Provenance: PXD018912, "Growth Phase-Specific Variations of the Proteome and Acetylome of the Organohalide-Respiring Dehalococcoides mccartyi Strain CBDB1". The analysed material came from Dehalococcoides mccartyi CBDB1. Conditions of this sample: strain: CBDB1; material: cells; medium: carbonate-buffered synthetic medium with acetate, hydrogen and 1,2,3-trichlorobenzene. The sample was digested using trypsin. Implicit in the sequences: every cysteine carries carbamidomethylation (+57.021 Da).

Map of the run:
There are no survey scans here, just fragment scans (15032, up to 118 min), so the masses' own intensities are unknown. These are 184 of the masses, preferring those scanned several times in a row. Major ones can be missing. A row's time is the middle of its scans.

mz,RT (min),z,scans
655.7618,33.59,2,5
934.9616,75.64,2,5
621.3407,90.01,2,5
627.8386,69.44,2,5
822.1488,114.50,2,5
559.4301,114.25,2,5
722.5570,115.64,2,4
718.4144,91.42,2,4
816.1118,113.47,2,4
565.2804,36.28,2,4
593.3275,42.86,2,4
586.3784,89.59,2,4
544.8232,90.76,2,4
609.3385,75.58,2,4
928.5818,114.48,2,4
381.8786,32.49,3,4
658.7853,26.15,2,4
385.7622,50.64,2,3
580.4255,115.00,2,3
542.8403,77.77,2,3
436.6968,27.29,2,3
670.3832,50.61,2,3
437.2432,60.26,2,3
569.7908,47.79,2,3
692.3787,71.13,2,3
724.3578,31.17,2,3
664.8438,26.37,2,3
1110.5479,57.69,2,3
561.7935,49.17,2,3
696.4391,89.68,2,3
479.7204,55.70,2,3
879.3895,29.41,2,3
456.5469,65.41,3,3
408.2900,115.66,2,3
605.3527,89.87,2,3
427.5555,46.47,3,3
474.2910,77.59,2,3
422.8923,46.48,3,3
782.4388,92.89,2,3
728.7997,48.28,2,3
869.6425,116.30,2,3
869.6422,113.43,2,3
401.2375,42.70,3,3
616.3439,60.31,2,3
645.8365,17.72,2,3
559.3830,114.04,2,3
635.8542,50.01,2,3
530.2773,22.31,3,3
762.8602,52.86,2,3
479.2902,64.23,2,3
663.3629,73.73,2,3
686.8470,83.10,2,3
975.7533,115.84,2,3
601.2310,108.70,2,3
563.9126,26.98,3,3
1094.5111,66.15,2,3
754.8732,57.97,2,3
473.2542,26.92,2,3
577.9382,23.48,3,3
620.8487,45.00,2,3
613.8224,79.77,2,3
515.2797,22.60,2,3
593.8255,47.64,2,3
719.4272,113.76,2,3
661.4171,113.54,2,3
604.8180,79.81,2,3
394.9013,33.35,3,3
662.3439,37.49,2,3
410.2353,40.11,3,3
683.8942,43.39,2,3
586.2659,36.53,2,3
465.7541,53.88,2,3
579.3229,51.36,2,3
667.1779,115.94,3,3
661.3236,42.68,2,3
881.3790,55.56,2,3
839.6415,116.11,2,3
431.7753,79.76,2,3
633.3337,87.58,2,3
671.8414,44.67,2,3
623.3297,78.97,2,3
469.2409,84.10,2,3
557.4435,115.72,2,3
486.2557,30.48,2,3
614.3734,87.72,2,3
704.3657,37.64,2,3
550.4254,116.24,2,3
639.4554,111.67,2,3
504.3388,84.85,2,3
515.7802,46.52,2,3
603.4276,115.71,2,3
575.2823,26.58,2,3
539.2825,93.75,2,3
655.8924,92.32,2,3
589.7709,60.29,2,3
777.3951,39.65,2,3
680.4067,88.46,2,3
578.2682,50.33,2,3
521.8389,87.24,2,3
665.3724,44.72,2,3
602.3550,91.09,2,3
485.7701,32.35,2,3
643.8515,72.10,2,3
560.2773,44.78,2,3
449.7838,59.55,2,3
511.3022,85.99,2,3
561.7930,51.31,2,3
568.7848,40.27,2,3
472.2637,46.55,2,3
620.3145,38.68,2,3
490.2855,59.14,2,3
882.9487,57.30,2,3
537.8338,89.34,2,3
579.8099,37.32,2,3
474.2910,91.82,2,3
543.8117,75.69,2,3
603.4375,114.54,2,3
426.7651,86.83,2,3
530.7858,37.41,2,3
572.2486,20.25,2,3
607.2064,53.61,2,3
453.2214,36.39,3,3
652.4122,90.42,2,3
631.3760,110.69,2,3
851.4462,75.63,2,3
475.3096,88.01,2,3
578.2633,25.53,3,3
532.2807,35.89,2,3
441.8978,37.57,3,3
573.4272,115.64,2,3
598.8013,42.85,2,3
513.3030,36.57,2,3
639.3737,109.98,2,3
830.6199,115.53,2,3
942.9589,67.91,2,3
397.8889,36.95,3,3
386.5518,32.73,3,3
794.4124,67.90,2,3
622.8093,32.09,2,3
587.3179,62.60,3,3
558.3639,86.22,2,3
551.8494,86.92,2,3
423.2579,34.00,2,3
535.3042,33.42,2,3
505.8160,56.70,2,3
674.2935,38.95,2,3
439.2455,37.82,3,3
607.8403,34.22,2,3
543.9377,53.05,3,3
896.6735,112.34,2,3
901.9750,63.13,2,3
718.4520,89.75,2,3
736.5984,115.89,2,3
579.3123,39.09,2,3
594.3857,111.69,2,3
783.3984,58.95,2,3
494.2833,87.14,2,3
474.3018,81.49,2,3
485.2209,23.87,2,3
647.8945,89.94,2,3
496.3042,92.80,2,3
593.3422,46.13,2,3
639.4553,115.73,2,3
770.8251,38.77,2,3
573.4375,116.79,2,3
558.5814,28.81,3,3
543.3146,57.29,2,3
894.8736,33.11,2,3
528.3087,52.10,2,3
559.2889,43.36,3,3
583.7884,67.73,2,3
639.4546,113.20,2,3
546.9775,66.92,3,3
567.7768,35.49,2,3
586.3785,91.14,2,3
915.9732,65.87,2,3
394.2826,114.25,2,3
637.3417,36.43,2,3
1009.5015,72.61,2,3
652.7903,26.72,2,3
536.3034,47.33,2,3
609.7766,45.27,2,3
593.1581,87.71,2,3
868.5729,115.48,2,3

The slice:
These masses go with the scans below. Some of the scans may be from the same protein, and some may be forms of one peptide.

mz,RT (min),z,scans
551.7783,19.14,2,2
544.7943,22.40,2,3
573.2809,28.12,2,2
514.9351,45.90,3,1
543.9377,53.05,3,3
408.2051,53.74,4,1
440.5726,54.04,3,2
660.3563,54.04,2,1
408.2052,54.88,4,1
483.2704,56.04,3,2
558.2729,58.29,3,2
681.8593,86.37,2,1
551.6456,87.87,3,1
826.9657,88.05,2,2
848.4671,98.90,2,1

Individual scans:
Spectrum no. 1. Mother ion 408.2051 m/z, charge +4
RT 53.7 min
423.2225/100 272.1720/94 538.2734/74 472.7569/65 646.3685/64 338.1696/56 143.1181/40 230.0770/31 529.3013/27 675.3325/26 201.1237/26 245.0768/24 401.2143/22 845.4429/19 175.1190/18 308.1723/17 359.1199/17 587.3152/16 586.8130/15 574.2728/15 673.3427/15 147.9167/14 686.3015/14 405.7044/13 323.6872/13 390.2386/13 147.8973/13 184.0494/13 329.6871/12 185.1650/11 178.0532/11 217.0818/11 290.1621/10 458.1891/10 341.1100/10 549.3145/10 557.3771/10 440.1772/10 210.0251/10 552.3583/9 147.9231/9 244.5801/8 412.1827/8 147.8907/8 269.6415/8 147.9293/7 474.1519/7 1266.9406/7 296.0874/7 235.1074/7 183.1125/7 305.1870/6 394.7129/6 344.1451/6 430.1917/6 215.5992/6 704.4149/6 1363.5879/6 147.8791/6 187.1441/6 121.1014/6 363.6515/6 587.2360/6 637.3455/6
Peak labels:
175.1190 y1
217.0818 internal DE-CO
230.0770 b3
245.0768 internal DE
269.6415 y4++
272.1720 y2
308.1723 internal GLH
338.1696 y5++
341.1100 b4-H2O
344.1451 internal DEV
359.1199 b4
394.7129 y6++
401.2143 y3
423.2225 y7++
430.1917 a5
440.1772 b5-H2O
458.1891 b5
472.7569 y8++
529.3013 y9++
538.2734 y4
586.8130 y10++
587.3152 y10++ M+1
675.3325 y5
686.3015 b7
845.4429 y7
Ranking:
- GGDEVDLVGLHHEPR - near certain, 99%

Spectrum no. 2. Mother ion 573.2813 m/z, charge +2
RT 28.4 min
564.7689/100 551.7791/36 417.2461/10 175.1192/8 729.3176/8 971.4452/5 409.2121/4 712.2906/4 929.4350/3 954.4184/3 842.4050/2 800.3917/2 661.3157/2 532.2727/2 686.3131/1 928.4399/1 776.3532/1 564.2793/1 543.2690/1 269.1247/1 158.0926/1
Peak labels:
158.0926 y1-NH3
175.1192 y1
409.2121 y6++
417.2461 y3
532.2727 y4
564.2793 parent-H2O++
564.7689 parent-NH3++
661.3157 y5
712.2906 b6-NH3
729.3176 b6
800.3917 y6-NH3
842.4050 b7
929.4350 y7-NH3
954.4184 b8-NH3
971.4452 b8
Ranking:
- (+43.01)-GVEREDIER - very likely, 85%

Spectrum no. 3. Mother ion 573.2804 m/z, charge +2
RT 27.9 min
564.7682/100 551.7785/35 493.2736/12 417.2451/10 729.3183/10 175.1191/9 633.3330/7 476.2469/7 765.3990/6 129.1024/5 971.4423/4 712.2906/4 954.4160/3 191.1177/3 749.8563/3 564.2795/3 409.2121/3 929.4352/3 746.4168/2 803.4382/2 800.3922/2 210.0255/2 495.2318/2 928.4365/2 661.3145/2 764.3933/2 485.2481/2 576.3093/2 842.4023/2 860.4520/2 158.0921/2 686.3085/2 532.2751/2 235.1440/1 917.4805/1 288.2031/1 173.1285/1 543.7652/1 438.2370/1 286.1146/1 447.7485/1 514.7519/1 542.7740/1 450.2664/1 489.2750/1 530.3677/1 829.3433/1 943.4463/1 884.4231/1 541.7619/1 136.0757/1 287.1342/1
The same precursor as scan 2. Recurring here: that scan's b6, b7, b8, y1, y3, y4, y5 and y6++.
Peak labels:
158.0921 y1-NH3
175.1191 y1
287.1342 y2-NH3
409.2121 y6++
417.2451 y3
485.2481 b4
514.7519 y8-NH3++
532.2751 y4
564.2795 parent-H2O++
564.7682 parent-NH3++
661.3145 y5
712.2906 b6-NH3
729.3183 b6
800.3922 y6-NH3
842.4023 b7
929.4352 y7-NH3
943.4463 a8
954.4160 b8-NH3
971.4423 b8
Ranking:
- (+43.01)-GVEREDIER - very likely, 85%

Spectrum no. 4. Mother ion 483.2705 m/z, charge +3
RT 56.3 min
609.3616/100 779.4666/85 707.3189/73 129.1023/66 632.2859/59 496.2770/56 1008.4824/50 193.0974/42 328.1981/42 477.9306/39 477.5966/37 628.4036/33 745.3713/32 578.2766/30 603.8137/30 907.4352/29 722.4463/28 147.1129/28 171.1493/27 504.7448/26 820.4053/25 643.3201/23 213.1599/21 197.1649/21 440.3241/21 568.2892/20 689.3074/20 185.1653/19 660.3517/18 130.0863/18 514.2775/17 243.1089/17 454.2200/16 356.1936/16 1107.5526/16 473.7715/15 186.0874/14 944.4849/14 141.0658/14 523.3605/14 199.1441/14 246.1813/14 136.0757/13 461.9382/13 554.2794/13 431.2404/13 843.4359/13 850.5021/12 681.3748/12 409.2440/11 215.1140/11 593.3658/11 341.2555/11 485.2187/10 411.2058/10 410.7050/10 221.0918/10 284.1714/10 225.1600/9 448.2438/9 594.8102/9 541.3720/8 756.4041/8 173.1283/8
Peak labels:
129.1023 y1-H2O
130.0863 y1-NH3
147.1129 y1
225.1600 b2-NH3
284.1714 y2
341.2555 b3
410.7050 y6++
411.2058 y6++ M+1
431.2404 y3
440.3241 b4
454.2200 y7++
461.9382 parent-CH4SO+++
477.5966 parent-NH3+++
477.9306 parent-NH3+++ M+1
504.7448 y8++
514.2775 y4-CH4SO
523.3605 b5-H2O
541.3720 b5
554.2794 y9++
578.2766 y4
594.8102 y10-H2O++
603.8137 y10++
628.4036 b6
643.3201 y5-CH4SO
660.3517 y11++
689.3074 y5-H2O
707.3189 y5
756.4041 y6-CH4SO
820.4053 y6
843.4359 y7-CH4SO
907.4352 y7
944.4849 y8-CH4SO
1008.4824 y8
1107.5526 y9
Ranking:
- KIVVTSLEM(+15.99)FHK - near certain, 99%

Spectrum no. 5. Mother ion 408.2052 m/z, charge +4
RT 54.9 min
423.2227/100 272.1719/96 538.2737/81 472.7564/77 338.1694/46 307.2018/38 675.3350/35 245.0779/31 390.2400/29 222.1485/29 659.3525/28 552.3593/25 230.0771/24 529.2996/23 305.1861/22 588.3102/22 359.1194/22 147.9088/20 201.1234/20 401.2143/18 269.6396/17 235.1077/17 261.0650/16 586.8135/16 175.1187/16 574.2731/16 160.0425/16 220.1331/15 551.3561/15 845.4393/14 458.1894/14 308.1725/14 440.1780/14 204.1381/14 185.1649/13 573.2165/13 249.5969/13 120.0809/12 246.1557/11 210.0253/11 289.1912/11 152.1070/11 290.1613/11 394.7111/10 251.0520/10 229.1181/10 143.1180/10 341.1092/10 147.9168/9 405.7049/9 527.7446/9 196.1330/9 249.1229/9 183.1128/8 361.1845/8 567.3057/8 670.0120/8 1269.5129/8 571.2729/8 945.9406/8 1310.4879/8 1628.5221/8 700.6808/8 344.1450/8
The same precursor as scan 1. Shared peaks include scan 1's y5, y5++, y6++, y7, y7++, y8++, y9++ and y10++.
Peak labels:
175.1187 y1
201.1234 internal EV-CO
229.1181 internal EV
230.0771 b3
245.0779 internal DE
269.6396 y4++
272.1719 y2
308.1725 internal GLH
338.1694 y5++
341.1092 b4-H2O
344.1450 internal DEV
359.1194 b4
394.7111 y6++
401.2143 y3
423.2227 y7++
440.1780 b5-H2O
458.1894 b5
472.7564 y8++
529.2996 y9++
538.2737 y4
573.2165 b6
586.8135 y10++
675.3350 y5
845.4393 y7
Ranking:
- GGDEVDLVGLHHEPR - near certain, 99%

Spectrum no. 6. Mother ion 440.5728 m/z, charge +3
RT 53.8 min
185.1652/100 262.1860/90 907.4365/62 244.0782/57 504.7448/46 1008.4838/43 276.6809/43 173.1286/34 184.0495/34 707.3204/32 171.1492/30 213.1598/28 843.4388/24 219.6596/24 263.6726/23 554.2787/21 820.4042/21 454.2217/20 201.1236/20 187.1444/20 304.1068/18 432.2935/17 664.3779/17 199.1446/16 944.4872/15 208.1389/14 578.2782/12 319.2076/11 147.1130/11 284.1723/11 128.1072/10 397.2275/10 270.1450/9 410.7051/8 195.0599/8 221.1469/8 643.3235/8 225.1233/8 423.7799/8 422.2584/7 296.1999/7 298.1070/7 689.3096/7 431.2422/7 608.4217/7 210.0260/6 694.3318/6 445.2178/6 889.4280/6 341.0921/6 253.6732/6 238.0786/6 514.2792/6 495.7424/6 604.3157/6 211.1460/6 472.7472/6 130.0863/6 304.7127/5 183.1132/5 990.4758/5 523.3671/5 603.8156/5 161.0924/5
Relative to scan 4, the neutral mass is about 128.09 Da lighter. The peaks in common include that scan's y6, y6++, y7, y7++, y8, y8++, y9++ and y10++. Shifted by that mass: scan 4's b3 to 213.1598 (b2 here).
Peak labels:
130.0863 y1-NH3
147.1130 y1
171.1492 internal VV-CO
173.1286 internal VT-CO
183.1132 internal VT-H2O
185.1652 a2
199.1446 internal VV
201.1236 internal VT
213.1598 b2
284.1723 y2
410.7051 y6++
431.2422 y3
445.2178 y7-H2O++
454.2217 y7++
472.7472 y8-CH4SO++
495.7424 y8-H2O++
504.7448 y8++
514.2792 y4-CH4SO
554.2787 y9++
578.2782 y4
603.8156 y10++
604.3157 y10++ M+1
643.3235 y5-CH4SO
689.3096 y5-H2O
707.3204 y5
820.4042 y6
843.4388 y7-CH4SO
889.4280 y7-H2O
907.4365 y7
944.4872 y8-CH4SO
990.4758 y8-H2O
1008.4838 y8
Ranking:
- IVVTSLEM(+15.99)FHK - near certain, 99%

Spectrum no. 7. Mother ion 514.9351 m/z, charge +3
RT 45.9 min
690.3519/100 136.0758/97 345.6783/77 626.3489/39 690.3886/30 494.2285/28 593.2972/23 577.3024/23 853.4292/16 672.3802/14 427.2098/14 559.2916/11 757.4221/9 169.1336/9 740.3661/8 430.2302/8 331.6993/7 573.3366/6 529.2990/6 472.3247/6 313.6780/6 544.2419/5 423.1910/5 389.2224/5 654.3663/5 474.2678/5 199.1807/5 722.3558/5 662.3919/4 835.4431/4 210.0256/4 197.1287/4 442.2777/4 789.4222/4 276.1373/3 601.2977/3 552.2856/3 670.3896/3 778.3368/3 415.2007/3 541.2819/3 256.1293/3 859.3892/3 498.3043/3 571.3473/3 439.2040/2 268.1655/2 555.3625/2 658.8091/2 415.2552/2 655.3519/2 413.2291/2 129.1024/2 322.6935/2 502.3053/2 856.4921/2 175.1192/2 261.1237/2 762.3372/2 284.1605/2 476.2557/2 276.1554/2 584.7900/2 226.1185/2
Peak labels:
129.1024 y1-H2O
136.0758 Y immonium
169.1336 internal PV-CO
197.1287 internal PV
261.1237 internal YP
268.1655 internal PVA
276.1373 b2
276.1554 y2
313.6780 y6-CH4SO++
345.6783 y6++
389.2224 b3
415.2007 internal PVAM(+15.99)
415.2552 internal ISTI
423.1910 y3
427.2098 y7++
430.2302 y4-CH4SO
476.2557 b4
494.2285 y4
529.2990 y5-CH4SO
544.2419 internal PVAM(+15.99)E
559.2916 b5-H2O
577.3024 b5
593.2972 y5
626.3489 y6-CH4SO
662.3919 a6
672.3802 b6-H2O
690.3519 y6
690.3886 b6
835.4431 b7-H2O
Ranking:
- M(+15.99)KISTIYPVAM(+15.99)EK - near certain, 99%

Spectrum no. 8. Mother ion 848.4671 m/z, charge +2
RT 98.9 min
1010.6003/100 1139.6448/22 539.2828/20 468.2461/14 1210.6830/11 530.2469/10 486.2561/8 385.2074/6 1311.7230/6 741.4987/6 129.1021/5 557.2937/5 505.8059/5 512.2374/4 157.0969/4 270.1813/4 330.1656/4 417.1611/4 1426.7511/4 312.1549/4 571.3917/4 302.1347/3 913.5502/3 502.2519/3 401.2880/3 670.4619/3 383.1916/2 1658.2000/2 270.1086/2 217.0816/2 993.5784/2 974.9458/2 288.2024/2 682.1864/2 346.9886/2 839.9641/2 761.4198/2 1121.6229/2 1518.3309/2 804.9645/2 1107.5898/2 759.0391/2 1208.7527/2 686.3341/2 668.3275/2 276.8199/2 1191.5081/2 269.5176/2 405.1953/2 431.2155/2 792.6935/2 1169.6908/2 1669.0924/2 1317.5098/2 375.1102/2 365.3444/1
Peak labels:
129.1021 a1
157.0969 b1
217.0816 internal DT
270.1086 internal PGD
270.1813 b2
288.2024 y2
302.1347 internal TAE
312.1549 internal LDT-H2O
330.1656 internal LDT
385.2074 b3
401.2880 y3
417.1611 internal DTAE
468.2461 b4-H2O
486.2561 b4
505.8059 y10++
539.2828 b5-H2O
557.2937 b5
571.3917 y5
668.3275 b6-H2O
670.4619 y6
686.3341 b6
741.4987 y7
761.4198 y15-H2O++
839.9641 parent-NH3++
913.5502 y9
993.5784 y10-NH3
1010.6003 y10
1121.6229 y11-H2O
1139.6448 y11
1210.6830 y12
1311.7230 y13
1426.7511 y14
Ranking:
- (+43.01)-ILDTAEPGDAVGLLLR - very likely, 90%

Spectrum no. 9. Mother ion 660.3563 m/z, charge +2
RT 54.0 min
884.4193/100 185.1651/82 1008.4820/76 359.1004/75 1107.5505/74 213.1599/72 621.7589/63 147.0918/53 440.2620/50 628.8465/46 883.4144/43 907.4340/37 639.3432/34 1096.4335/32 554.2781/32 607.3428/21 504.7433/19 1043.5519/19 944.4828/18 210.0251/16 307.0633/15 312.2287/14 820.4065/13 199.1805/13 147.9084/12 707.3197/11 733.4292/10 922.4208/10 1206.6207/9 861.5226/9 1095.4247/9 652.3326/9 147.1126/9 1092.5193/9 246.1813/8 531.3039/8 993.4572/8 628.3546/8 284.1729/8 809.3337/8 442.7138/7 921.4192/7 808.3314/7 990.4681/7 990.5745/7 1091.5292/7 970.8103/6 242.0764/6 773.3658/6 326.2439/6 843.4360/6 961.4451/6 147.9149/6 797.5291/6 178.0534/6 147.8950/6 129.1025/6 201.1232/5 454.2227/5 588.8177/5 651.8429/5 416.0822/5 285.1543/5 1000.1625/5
Same neutral mass as scan 6, at another charge and at about the same time. The peaks in common include scan 6's y2, y5, y6, y7, y7++, y8, y8++ and y9++.
Peak labels:
129.1025 y1-H2O
147.1126 y1
185.1651 a2
213.1599 b2
284.1729 y2
312.2287 b3
454.2227 y7++
504.7433 y8++
554.2781 y9++
628.3546 parent-CH4SO++
651.8429 parent-NH3++
707.3197 y5
820.4065 y6
843.4360 y7-CH4SO
907.4340 y7
944.4828 y8-CH4SO
990.4681 y8-H2O
1008.4820 y8
1043.5519 y9-CH4SO
1107.5505 y9
1206.6207 y10
Ranking:
- IVVTSLEM(+15.99)FHK - near certain, 99%

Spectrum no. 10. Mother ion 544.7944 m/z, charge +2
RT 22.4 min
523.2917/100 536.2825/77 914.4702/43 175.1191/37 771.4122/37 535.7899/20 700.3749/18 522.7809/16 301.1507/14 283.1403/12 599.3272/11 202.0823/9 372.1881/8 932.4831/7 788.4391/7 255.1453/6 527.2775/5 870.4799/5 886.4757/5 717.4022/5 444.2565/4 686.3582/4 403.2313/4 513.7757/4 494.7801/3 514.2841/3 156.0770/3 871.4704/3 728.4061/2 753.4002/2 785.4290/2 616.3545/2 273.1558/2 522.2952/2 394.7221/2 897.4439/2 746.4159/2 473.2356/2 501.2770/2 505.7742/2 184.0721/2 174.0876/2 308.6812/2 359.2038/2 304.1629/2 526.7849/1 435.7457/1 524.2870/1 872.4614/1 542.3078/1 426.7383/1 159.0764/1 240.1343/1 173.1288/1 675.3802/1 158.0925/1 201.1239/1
Peak labels:
158.0925 y1-NH3
159.0764 internal TG
173.1288 internal TV-CO
174.0876 a2
175.1191 y1
184.0721 b2-H2O
201.1239 internal TV
202.0823 b2
273.1558 a3
283.1403 b3-H2O
301.1507 b3
304.1629 y2
308.6812 y5++
359.2038 y6++
372.1881 b4
394.7221 y7++
403.2313 y3
435.7457 y8-NH3++
444.2565 y8++
473.2356 b5
494.7801 y9++
535.7899 parent-H2O++
536.2825 parent-NH3++
542.3078 y4-NH3
599.3272 y5-NH3
616.3545 y5
686.3582 b7
700.3749 y6-NH3
717.4022 y6
771.4122 y7-NH3
785.4290 b8
788.4391 y7
870.4799 y8-NH3
886.4757 a9
897.4439 b9-NH3
914.4702 b9
Ranking:
- (+43.01)-GTVATGRVER - very likely, 85%

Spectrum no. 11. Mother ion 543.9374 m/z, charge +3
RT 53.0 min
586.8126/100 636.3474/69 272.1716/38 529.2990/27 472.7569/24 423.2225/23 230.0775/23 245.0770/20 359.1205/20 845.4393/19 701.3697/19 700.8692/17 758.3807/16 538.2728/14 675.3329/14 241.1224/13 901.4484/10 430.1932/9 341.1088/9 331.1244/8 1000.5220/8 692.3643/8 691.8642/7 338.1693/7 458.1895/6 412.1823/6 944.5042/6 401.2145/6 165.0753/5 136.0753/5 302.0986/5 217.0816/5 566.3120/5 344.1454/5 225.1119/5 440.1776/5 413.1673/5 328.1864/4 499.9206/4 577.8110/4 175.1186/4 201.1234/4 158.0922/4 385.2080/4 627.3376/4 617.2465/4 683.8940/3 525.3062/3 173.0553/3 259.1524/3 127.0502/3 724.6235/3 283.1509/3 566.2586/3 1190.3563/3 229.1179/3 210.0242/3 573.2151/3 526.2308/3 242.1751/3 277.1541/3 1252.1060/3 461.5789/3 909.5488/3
Same neutral mass as scan 1, at another charge. The peaks in common include that scan's y4, y5, y5++, y7, y7++, y8++, y9++ and y10++.
Peak labels:
158.0922 y1-NH3
173.0553 internal GD
175.1186 y1
201.1234 internal EV-CO
217.0816 internal DE-CO
229.1179 internal EV
230.0775 b3
245.0770 internal DE
272.1716 y2
302.0986 internal GDE
328.1864 internal VDL
331.1244 a4
338.1693 y5++
341.1088 b4-H2O
344.1454 internal DEV
359.1205 b4
385.2080 internal DLVG
401.2145 y3
423.2225 y7++
430.1932 a5
440.1776 b5-H2O
458.1895 b5
472.7569 y8++
529.2990 y9++
538.2728 y4
573.2151 b6
577.8110 y10-H2O++
586.8126 y10++
627.3376 y11-H2O++
636.3474 y11++
675.3329 y5
691.8642 y12-H2O++
692.3643 y12-H2O++ M+1
700.8692 y12++
701.3697 y12++ M+1
758.3807 y13++
845.4393 y7
944.5042 y8
Ranking:
- GGDEVDLVGLHHEPR - near certain, 99%

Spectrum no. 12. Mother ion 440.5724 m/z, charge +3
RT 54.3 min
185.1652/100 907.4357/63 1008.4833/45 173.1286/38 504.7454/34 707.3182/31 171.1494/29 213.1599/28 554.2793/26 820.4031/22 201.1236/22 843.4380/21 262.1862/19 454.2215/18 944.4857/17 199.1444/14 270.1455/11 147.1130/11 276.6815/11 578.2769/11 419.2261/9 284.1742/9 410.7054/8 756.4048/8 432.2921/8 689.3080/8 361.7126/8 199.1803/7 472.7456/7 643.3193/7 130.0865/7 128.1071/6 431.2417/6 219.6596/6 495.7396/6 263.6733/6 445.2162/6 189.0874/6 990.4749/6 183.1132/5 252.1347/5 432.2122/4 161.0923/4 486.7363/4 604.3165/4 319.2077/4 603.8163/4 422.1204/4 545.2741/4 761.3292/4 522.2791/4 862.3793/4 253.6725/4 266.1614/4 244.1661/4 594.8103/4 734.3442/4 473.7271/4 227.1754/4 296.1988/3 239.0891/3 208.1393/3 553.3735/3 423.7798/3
The same precursor as scan 6. The peaks in common include scan 6's y6, y6++, y7, y7++, y8, y8++, y9++ and y10++.
Peak labels:
130.0865 y1-NH3
147.1130 y1
161.0923 internal TS-CO
171.1494 internal VV-CO
173.1286 internal VT-CO
183.1132 internal VT-H2O
185.1652 a2
189.0874 internal TS
199.1444 internal VV
201.1236 internal VT
213.1599 b2
266.1614 y2-H2O
284.1742 y2
410.7054 y6++
431.2417 y3
445.2162 y7-H2O++
454.2215 y7++
472.7456 y8-CH4SO++
495.7396 y8-H2O++
504.7454 y8++
522.2791 y9-CH4SO++
545.2741 y9-H2O++
554.2793 y9++
578.2769 y4
594.8103 y10-H2O++
603.8163 y10++
604.3165 y10++ M+1
643.3193 y5-CH4SO
689.3080 y5-H2O
707.3182 y5
756.4048 y6-CH4SO
820.4031 y6
843.4380 y7-CH4SO
907.4357 y7
944.4857 y8-CH4SO
990.4749 y8-H2O
1008.4833 y8
Ranking:
- IVVTSLEM(+15.99)FHK - near certain, 99%

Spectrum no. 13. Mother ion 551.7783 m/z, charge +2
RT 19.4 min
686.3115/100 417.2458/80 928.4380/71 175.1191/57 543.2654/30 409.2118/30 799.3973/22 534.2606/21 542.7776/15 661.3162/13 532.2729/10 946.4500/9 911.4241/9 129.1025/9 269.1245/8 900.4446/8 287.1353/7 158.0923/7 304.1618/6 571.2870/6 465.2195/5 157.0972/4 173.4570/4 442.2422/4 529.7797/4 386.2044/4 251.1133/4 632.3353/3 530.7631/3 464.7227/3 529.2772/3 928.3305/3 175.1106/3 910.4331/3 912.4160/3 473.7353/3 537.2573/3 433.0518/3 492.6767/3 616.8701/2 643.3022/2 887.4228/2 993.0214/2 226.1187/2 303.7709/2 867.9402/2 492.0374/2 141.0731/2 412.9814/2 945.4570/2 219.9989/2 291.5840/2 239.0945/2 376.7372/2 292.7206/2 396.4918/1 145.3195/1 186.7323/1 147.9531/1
Against scan 3, the neutral mass is about 43.00 Da lighter. The peaks in common include that scan's y1, y3, y4, y5 and y6++. Shifted by that mass: that scan's b4 to 442.2422, b6 to 686.3115, b7 to 799.3973, b8 to 928.4380.
Peak labels:
129.1025 a2
157.0972 b2
158.0923 y1-NH3
175.1191 y1
287.1353 y2-NH3
304.1618 y2
409.2118 y6++
417.2458 y3
442.2422 b4
464.7227 b8++
465.2195 y7-NH3++
473.7353 y7++
532.2729 y4
542.7776 parent-H2O++
543.2654 parent-NH3++
571.2870 b5
643.3022 y5-H2O
661.3162 y5
686.3115 b6
799.3973 b7
900.4446 a8
910.4331 b8-H2O
928.4380 b8
Ranking:
- GVEREDIER - near certain, 99%

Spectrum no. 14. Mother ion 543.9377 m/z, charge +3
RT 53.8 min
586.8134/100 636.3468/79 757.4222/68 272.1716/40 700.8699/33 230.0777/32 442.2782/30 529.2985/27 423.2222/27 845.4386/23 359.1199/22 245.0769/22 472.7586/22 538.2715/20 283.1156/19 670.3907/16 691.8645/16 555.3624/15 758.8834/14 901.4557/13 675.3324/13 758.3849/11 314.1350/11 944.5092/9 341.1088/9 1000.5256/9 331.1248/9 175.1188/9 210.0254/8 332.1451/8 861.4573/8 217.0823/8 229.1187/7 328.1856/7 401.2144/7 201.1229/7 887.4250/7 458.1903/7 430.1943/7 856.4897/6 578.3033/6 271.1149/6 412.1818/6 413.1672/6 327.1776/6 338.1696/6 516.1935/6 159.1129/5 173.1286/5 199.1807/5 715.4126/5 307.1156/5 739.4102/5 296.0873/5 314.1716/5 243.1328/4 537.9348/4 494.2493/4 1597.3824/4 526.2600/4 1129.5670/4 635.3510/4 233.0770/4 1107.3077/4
Same neutral mass as scan 1, in a different charge state and at about the same time. Shared peaks include scan 1's y4, y5, y5++, y7, y7++, y8++, y9++ and y10++.
Peak labels:
175.1188 y1
201.1229 internal EV-CO
217.0823 internal DE-CO
229.1187 internal EV
230.0777 b3
245.0769 internal DE
272.1716 y2
328.1856 internal VDL
331.1248 a4
338.1696 y5++
341.1088 b4-H2O
359.1199 b4
401.2144 y3
423.2222 y7++
430.1943 a5
458.1903 b5
472.7586 y8++
529.2985 y9++
537.9348 parent-H2O+++
538.2715 y4
578.3033 y10-NH3++
586.8134 y10++
636.3468 y11++
675.3324 y5
691.8645 y12-H2O++
700.8699 y12++
758.3849 y13++
758.8834 y13++ M+1
845.4386 y7
944.5092 y8
Ranking:
- GGDEVDLVGLHHEPR - near certain, 99%

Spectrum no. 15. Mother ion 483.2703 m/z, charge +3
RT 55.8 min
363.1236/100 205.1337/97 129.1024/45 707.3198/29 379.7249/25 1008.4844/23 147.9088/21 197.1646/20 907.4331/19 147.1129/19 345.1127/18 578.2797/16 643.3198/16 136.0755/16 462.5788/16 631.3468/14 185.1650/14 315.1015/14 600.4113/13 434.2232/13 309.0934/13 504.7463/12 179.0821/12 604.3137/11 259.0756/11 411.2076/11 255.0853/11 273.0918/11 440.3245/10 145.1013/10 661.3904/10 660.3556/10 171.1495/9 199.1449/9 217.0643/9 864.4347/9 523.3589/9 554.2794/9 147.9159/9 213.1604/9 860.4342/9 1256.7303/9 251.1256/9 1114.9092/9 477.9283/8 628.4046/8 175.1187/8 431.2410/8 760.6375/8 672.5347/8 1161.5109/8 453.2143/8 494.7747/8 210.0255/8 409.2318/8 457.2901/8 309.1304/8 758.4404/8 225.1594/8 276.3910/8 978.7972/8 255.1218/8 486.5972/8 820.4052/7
Same precursor as scan 4. The peaks in common include scan 4's y4, y5, y6, y7, y8, y8++, y9++ and y11++.
Peak labels:
129.1024 y1-H2O
147.1129 y1
225.1594 b2-NH3
431.2410 y3
440.3245 b4
504.7463 y8++
523.3589 b5-H2O
554.2794 y9++
578.2797 y4
600.4113 a6
628.4046 b6
643.3198 y5-CH4SO
660.3556 y11++
707.3198 y5
820.4052 y6
907.4331 y7
1008.4844 y8
Ranking:
- KIVVTSLEM(+15.99)FHK - near certain, 99%

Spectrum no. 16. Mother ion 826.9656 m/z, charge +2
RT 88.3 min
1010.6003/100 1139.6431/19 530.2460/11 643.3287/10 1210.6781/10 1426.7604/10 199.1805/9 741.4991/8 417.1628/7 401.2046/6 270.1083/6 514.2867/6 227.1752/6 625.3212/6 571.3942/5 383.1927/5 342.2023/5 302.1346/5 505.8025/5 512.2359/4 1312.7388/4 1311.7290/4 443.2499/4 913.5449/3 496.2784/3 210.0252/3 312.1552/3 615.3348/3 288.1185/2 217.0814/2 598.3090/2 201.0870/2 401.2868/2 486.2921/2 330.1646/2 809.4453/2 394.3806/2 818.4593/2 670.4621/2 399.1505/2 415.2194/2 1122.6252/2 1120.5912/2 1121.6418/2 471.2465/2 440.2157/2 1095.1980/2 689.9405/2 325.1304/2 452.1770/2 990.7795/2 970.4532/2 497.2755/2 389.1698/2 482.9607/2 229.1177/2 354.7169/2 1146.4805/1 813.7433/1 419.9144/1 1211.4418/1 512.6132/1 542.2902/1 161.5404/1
Relative to scan 8, the neutral mass is about 43.00 Da lighter. Shared peaks include scan 8's y7, y9, y10, y10++, y11, y12, y13 and y14. Moved by the same mass: scan 8's b2 to 227.1752, b3 to 342.2023, b4 to 443.2499, b5 to 514.2867, b6 to 643.3287.
Peak labels:
199.1805 a2
201.0870 internal AE
217.0814 internal DT
227.1752 b2
229.1177 internal LD
270.1083 internal PGD
288.1185 internal DTA
302.1346 internal TAE
312.1552 internal LDT-H2O
330.1646 internal LDT
342.2023 b3
399.1505 internal EPGD
401.2046 internal LDTA
401.2868 y3
417.1628 internal DTAE
440.2157 internal PGDAV
443.2499 b4
486.2921 a5
496.2784 b5-H2O
505.8025 y10++
514.2867 b5
571.3942 y5
615.3348 a6
625.3212 b6-H2O
643.3287 b6
670.4621 y6
741.4991 y7
913.5449 y9
1010.6003 y10
1122.6252 y11-NH3
1139.6431 y11
1210.6781 y12
1311.7290 y13
1312.7388 y13 M+1
1426.7604 y14
Ranking:
- ILDTAEPGDAVGLLLR - near certain, 99%

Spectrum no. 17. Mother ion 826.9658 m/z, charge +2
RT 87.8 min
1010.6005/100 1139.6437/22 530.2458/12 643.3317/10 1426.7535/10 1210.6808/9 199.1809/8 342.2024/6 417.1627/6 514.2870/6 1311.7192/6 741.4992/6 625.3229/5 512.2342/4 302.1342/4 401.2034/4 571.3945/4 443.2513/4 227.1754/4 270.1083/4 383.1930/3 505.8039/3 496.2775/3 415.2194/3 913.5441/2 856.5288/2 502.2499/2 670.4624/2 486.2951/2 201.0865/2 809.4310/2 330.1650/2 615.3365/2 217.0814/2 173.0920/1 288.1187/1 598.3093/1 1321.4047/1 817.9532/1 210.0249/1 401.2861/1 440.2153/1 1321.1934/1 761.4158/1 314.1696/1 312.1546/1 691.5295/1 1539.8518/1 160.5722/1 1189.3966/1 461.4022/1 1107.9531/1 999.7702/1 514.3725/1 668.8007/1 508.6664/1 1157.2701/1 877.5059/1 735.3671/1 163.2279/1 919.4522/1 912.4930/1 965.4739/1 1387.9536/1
The same precursor as scan 16. Shared peaks include that scan's y7, y9, y10, y10++, y11, y12, y13 and y14.
Peak labels:
173.0920 internal TA
199.1809 a2
201.0865 internal AE
217.0814 internal DT
227.1754 b2
270.1083 internal PGD
288.1187 internal DTA
302.1342 internal TAE
312.1546 internal LDT-H2O
330.1650 internal LDT
342.2024 b3
401.2034 internal LDTA
401.2861 y3
417.1627 internal DTAE
440.2153 internal PGDAV
443.2513 b4
486.2951 a5
496.2775 b5-H2O
505.8039 y10++
514.2870 b5
514.3725 y4
571.3945 y5
615.3365 a6
625.3229 b6-H2O
643.3317 b6
670.4624 y6
741.4992 y7
761.4158 y15-H2O++
817.9532 parent-H2O++
856.5288 y8
913.5441 y9
1010.6005 y10
1139.6437 y11
1210.6808 y12
1311.7192 y13
1426.7535 y14
1539.8518 y15
Ranking:
- ILDTAEPGDAVGLLLR - near certain, 99%

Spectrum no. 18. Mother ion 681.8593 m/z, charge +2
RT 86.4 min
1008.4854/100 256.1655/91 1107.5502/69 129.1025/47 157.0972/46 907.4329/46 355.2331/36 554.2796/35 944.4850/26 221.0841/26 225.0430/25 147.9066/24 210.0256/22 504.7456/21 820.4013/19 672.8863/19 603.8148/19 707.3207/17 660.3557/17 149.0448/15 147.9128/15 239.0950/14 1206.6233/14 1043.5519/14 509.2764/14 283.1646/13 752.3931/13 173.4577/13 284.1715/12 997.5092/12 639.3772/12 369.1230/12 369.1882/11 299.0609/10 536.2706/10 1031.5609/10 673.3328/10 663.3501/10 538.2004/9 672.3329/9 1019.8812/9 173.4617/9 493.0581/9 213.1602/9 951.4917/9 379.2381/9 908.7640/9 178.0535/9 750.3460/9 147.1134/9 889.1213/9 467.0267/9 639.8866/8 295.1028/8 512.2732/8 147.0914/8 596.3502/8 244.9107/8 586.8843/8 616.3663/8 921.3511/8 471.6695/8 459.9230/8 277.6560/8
Against scan 9, this peptide measures about 43.01 Da heavier. Shared peaks include that scan's y5, y6, y7, y8, y8++, y9, y9++ and y10. Moved by the same mass: that scan's b2 to 256.1655, b3 to 355.2331.
Peak labels:
129.1025 a1
147.1134 y1
157.0972 b1
256.1655 b2
284.1715 y2
355.2331 b3
504.7456 y8++
554.2796 y9++
603.8148 y10++
707.3207 y5
820.4013 y6
907.4329 y7
944.4850 y8-CH4SO
1008.4854 y8
1043.5519 y9-CH4SO
1107.5502 y9
1206.6233 y10
Ranking:
- (+43.01)-IVVTSLEM(+15.99)FHK - very likely, 90%

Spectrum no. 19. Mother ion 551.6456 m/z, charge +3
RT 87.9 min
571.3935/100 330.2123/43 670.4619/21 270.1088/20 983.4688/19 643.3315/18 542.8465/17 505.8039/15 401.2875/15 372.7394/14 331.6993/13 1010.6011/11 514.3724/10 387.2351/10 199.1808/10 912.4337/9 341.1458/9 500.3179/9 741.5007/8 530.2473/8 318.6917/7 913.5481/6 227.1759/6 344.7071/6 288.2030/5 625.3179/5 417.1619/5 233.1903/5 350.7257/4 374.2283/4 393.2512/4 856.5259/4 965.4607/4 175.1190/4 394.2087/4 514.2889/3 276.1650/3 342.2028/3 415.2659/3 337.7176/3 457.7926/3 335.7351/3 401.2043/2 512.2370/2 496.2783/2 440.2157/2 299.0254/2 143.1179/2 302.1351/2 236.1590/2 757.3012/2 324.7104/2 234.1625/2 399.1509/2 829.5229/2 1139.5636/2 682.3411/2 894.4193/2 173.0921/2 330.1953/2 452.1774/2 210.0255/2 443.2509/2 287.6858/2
Same neutral mass as scan 16, at another charge and at about the same time. The peaks in common include scan 16's b6, y3, y5, y6, y7, y9, y10 and y10++.
Peak labels:
173.0921 internal TA
175.1190 y1
199.1808 a2
227.1759 b2
270.1088 internal PGD
288.2030 y2
302.1351 internal TAE
335.7351 y6++
341.1458 internal PGDA
342.2028 b3
399.1509 internal EPGD
401.2043 internal LDTA
401.2875 y3
417.1619 internal DTAE
440.2157 internal PGDAV
443.2509 b4
496.2783 b5-H2O
505.8039 y10++
514.2889 b5
514.3724 y4
571.3935 y5
625.3179 b6-H2O
643.3315 b6
670.4619 y6
741.5007 y7
856.5259 y8
894.4193 b9-H2O
912.4337 b9
913.5481 y9
965.4607 b10-H2O
983.4688 b10
1010.6011 y10
1139.5636 b12
Ranking:
- ILDTAEPGDAVGLLLR - near certain, 99%

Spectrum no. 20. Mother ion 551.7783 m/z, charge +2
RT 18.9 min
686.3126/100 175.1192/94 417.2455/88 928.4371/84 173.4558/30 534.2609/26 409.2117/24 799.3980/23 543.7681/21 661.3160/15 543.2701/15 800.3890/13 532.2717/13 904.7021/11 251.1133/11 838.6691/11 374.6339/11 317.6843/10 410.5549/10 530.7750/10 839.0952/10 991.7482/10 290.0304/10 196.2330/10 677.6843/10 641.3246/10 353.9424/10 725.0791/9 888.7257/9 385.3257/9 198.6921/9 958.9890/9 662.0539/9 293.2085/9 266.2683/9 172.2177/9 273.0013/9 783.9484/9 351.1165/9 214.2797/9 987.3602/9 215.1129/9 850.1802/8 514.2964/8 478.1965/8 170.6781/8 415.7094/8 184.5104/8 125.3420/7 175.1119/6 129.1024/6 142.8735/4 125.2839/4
The same precursor as scan 13. The peaks in common include that scan's b6, b7, b8, y1, y3, y4, y5 and y6++.
Peak labels:
129.1024 a2
175.1192 y1
409.2117 y6++
417.2455 y3
532.2717 y4
543.2701 parent-NH3++
661.3160 y5
686.3126 b6
799.3980 b7
800.3890 y6-NH3
928.4371 b8
Ranking:
- GVEREDIER - near certain, 99%

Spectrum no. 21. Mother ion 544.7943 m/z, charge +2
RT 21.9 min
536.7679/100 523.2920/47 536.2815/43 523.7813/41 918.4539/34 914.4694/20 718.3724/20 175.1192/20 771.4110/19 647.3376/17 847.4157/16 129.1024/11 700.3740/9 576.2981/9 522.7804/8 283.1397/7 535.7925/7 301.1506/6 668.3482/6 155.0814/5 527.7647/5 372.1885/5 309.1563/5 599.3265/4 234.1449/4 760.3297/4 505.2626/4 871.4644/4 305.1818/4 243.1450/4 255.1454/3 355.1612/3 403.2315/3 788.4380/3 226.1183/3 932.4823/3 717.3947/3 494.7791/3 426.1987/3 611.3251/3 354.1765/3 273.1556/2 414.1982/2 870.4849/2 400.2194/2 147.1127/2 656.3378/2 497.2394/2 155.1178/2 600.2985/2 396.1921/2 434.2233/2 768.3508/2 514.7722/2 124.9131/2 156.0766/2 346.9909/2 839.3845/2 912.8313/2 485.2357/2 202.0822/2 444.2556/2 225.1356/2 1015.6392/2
The same precursor as scan 10. Shared peaks include scan 10's b4, b9, y1, y3, y6, y7, y8++ and y9++.
Peak labels:
175.1192 y1
202.0822 b2
273.1556 a3
283.1397 b3-H2O
301.1506 b3
354.1765 b4-H2O
372.1885 b4
403.2315 y3
444.2556 y8++
494.7791 y9++
535.7925 parent-H2O++
536.2815 parent-NH3++
599.3265 y5-NH3
668.3482 b7-H2O
700.3740 y6-NH3
717.3947 y6
771.4110 y7-NH3
788.4380 y7
870.4849 y8-NH3
914.4694 b9
Ranking:
- (+43.01)-GTVATGRVER - likely, 80%

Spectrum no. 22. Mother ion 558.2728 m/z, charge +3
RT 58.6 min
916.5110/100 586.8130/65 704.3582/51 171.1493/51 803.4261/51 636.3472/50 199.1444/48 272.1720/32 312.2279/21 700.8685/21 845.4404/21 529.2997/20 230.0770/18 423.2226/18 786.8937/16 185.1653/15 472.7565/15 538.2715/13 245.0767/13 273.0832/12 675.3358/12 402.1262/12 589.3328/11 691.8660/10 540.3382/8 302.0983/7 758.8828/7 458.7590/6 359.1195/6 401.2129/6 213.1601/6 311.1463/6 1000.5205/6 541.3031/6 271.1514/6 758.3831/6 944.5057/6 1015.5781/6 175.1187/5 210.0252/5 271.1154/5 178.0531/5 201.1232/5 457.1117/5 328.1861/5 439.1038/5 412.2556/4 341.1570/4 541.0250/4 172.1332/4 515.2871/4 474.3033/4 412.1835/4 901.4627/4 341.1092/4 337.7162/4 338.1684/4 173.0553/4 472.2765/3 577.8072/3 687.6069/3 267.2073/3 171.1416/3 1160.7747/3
Relative to scan 5, the neutral mass is about 43.00 Da heavier. Recurring here: scan 5's y4, y5, y5++, y7, y7++, y8++, y9++ and y10++. Shifted by that mass: that scan's b3 to 273.0832, b4 to 402.1262.
Peak labels:
175.1187 y1
272.1720 y2
273.0832 b3
302.0983 internal GDE
328.1861 internal VDL
338.1684 y5++
401.2129 y3
402.1262 b4
423.2226 y7++
472.7565 y8++
529.2997 y9++
538.2715 y4
577.8072 y10-H2O++
586.8130 y10++
636.3472 y11++
675.3358 y5
691.8660 y12-H2O++
700.8685 y12++
758.3831 y13++
758.8828 y13++ M+1
786.8937 y14++
845.4404 y7
944.5057 y8
Ranking:
- (+43.01)-GGDEVDLVGLHHEPR - very likely, 85%

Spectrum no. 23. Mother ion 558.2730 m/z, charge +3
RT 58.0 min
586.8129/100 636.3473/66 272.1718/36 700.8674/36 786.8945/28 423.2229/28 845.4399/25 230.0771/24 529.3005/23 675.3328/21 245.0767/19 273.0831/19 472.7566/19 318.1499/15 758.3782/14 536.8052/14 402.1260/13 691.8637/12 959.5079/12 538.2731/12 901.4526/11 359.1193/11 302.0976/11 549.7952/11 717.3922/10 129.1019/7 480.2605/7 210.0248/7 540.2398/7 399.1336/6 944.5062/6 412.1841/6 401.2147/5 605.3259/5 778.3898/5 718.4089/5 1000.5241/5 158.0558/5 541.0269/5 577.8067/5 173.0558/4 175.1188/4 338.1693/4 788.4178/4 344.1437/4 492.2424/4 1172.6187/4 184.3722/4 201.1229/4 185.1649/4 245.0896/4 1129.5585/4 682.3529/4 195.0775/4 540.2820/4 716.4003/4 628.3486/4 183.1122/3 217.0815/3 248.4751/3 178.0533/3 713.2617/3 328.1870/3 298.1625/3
The same precursor as scan 22. Recurring here: scan 22's y8, y8++, y9++, y10++, y11++, y12++, y13++ and y14++.
Peak labels:
158.0558 b2
173.0558 internal GD
175.1188 y1
217.0815 internal DE-CO
245.0767 internal DE
245.0896 a3
272.1718 y2
273.0831 b3
302.0976 internal GDE
328.1870 internal VDL
338.1693 y5++
344.1437 internal DEV
401.2147 y3
402.1260 b4
423.2229 y7++
472.7566 y8++
529.3005 y9++
538.2731 y4
577.8067 y10-H2O++
586.8129 y10++
636.3473 y11++
675.3328 y5
691.8637 y12-H2O++
700.8674 y12++
758.3782 y13++
786.8945 y14++
788.4178 y6
845.4399 y7
944.5062 y8
1172.6187 y10
Ranking:
- (+43.01)-GGDEVDLVGLHHEPR - very likely, 85%

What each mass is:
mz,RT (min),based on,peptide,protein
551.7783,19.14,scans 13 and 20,GVEREDIER,tuf
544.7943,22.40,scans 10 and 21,(+43.01)-GTVATGRVER,tuf
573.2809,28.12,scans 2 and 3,(+43.01)-GVEREDIER,tuf
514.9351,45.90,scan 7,M(+15.99)KISTIYPVAM(+15.99)EK,tuf
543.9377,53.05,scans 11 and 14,GGDEVDLVGLHHEPR,tuf
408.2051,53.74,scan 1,GGDEVDLVGLHHEPR,tuf
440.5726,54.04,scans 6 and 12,IVVTSLEM(+15.99)FHK,tuf
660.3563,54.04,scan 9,IVVTSLEM(+15.99)FHK,tuf
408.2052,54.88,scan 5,GGDEVDLVGLHHEPR,tuf
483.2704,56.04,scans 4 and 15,KIVVTSLEM(+15.99)FHK,tuf
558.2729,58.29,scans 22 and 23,(+43.01)-GGDEVDLVGLHHEPR,tuf
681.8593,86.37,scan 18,(+43.01)-IVVTSLEM(+15.99)FHK,tuf
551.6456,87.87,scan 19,ILDTAEPGDAVGLLLR,tuf
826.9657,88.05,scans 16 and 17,ILDTAEPGDAVGLLLR,tuf
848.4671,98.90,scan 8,(+43.01)-ILDTAEPGDAVGLLLR,tuf

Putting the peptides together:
- Scans 1, 2, 3, 4, 5, 6, 7, 8, 9, 10, 11, 12, 13, 14, 15, 16, 17, 18, 19, 20, 22 and 23: 7 peptides of Elongation factor Tu (tuf, Q3ZXX3). These scans cover residues 230-239, 244-295 and 365-377 of its 400 residues. Scan 21 may belong here too.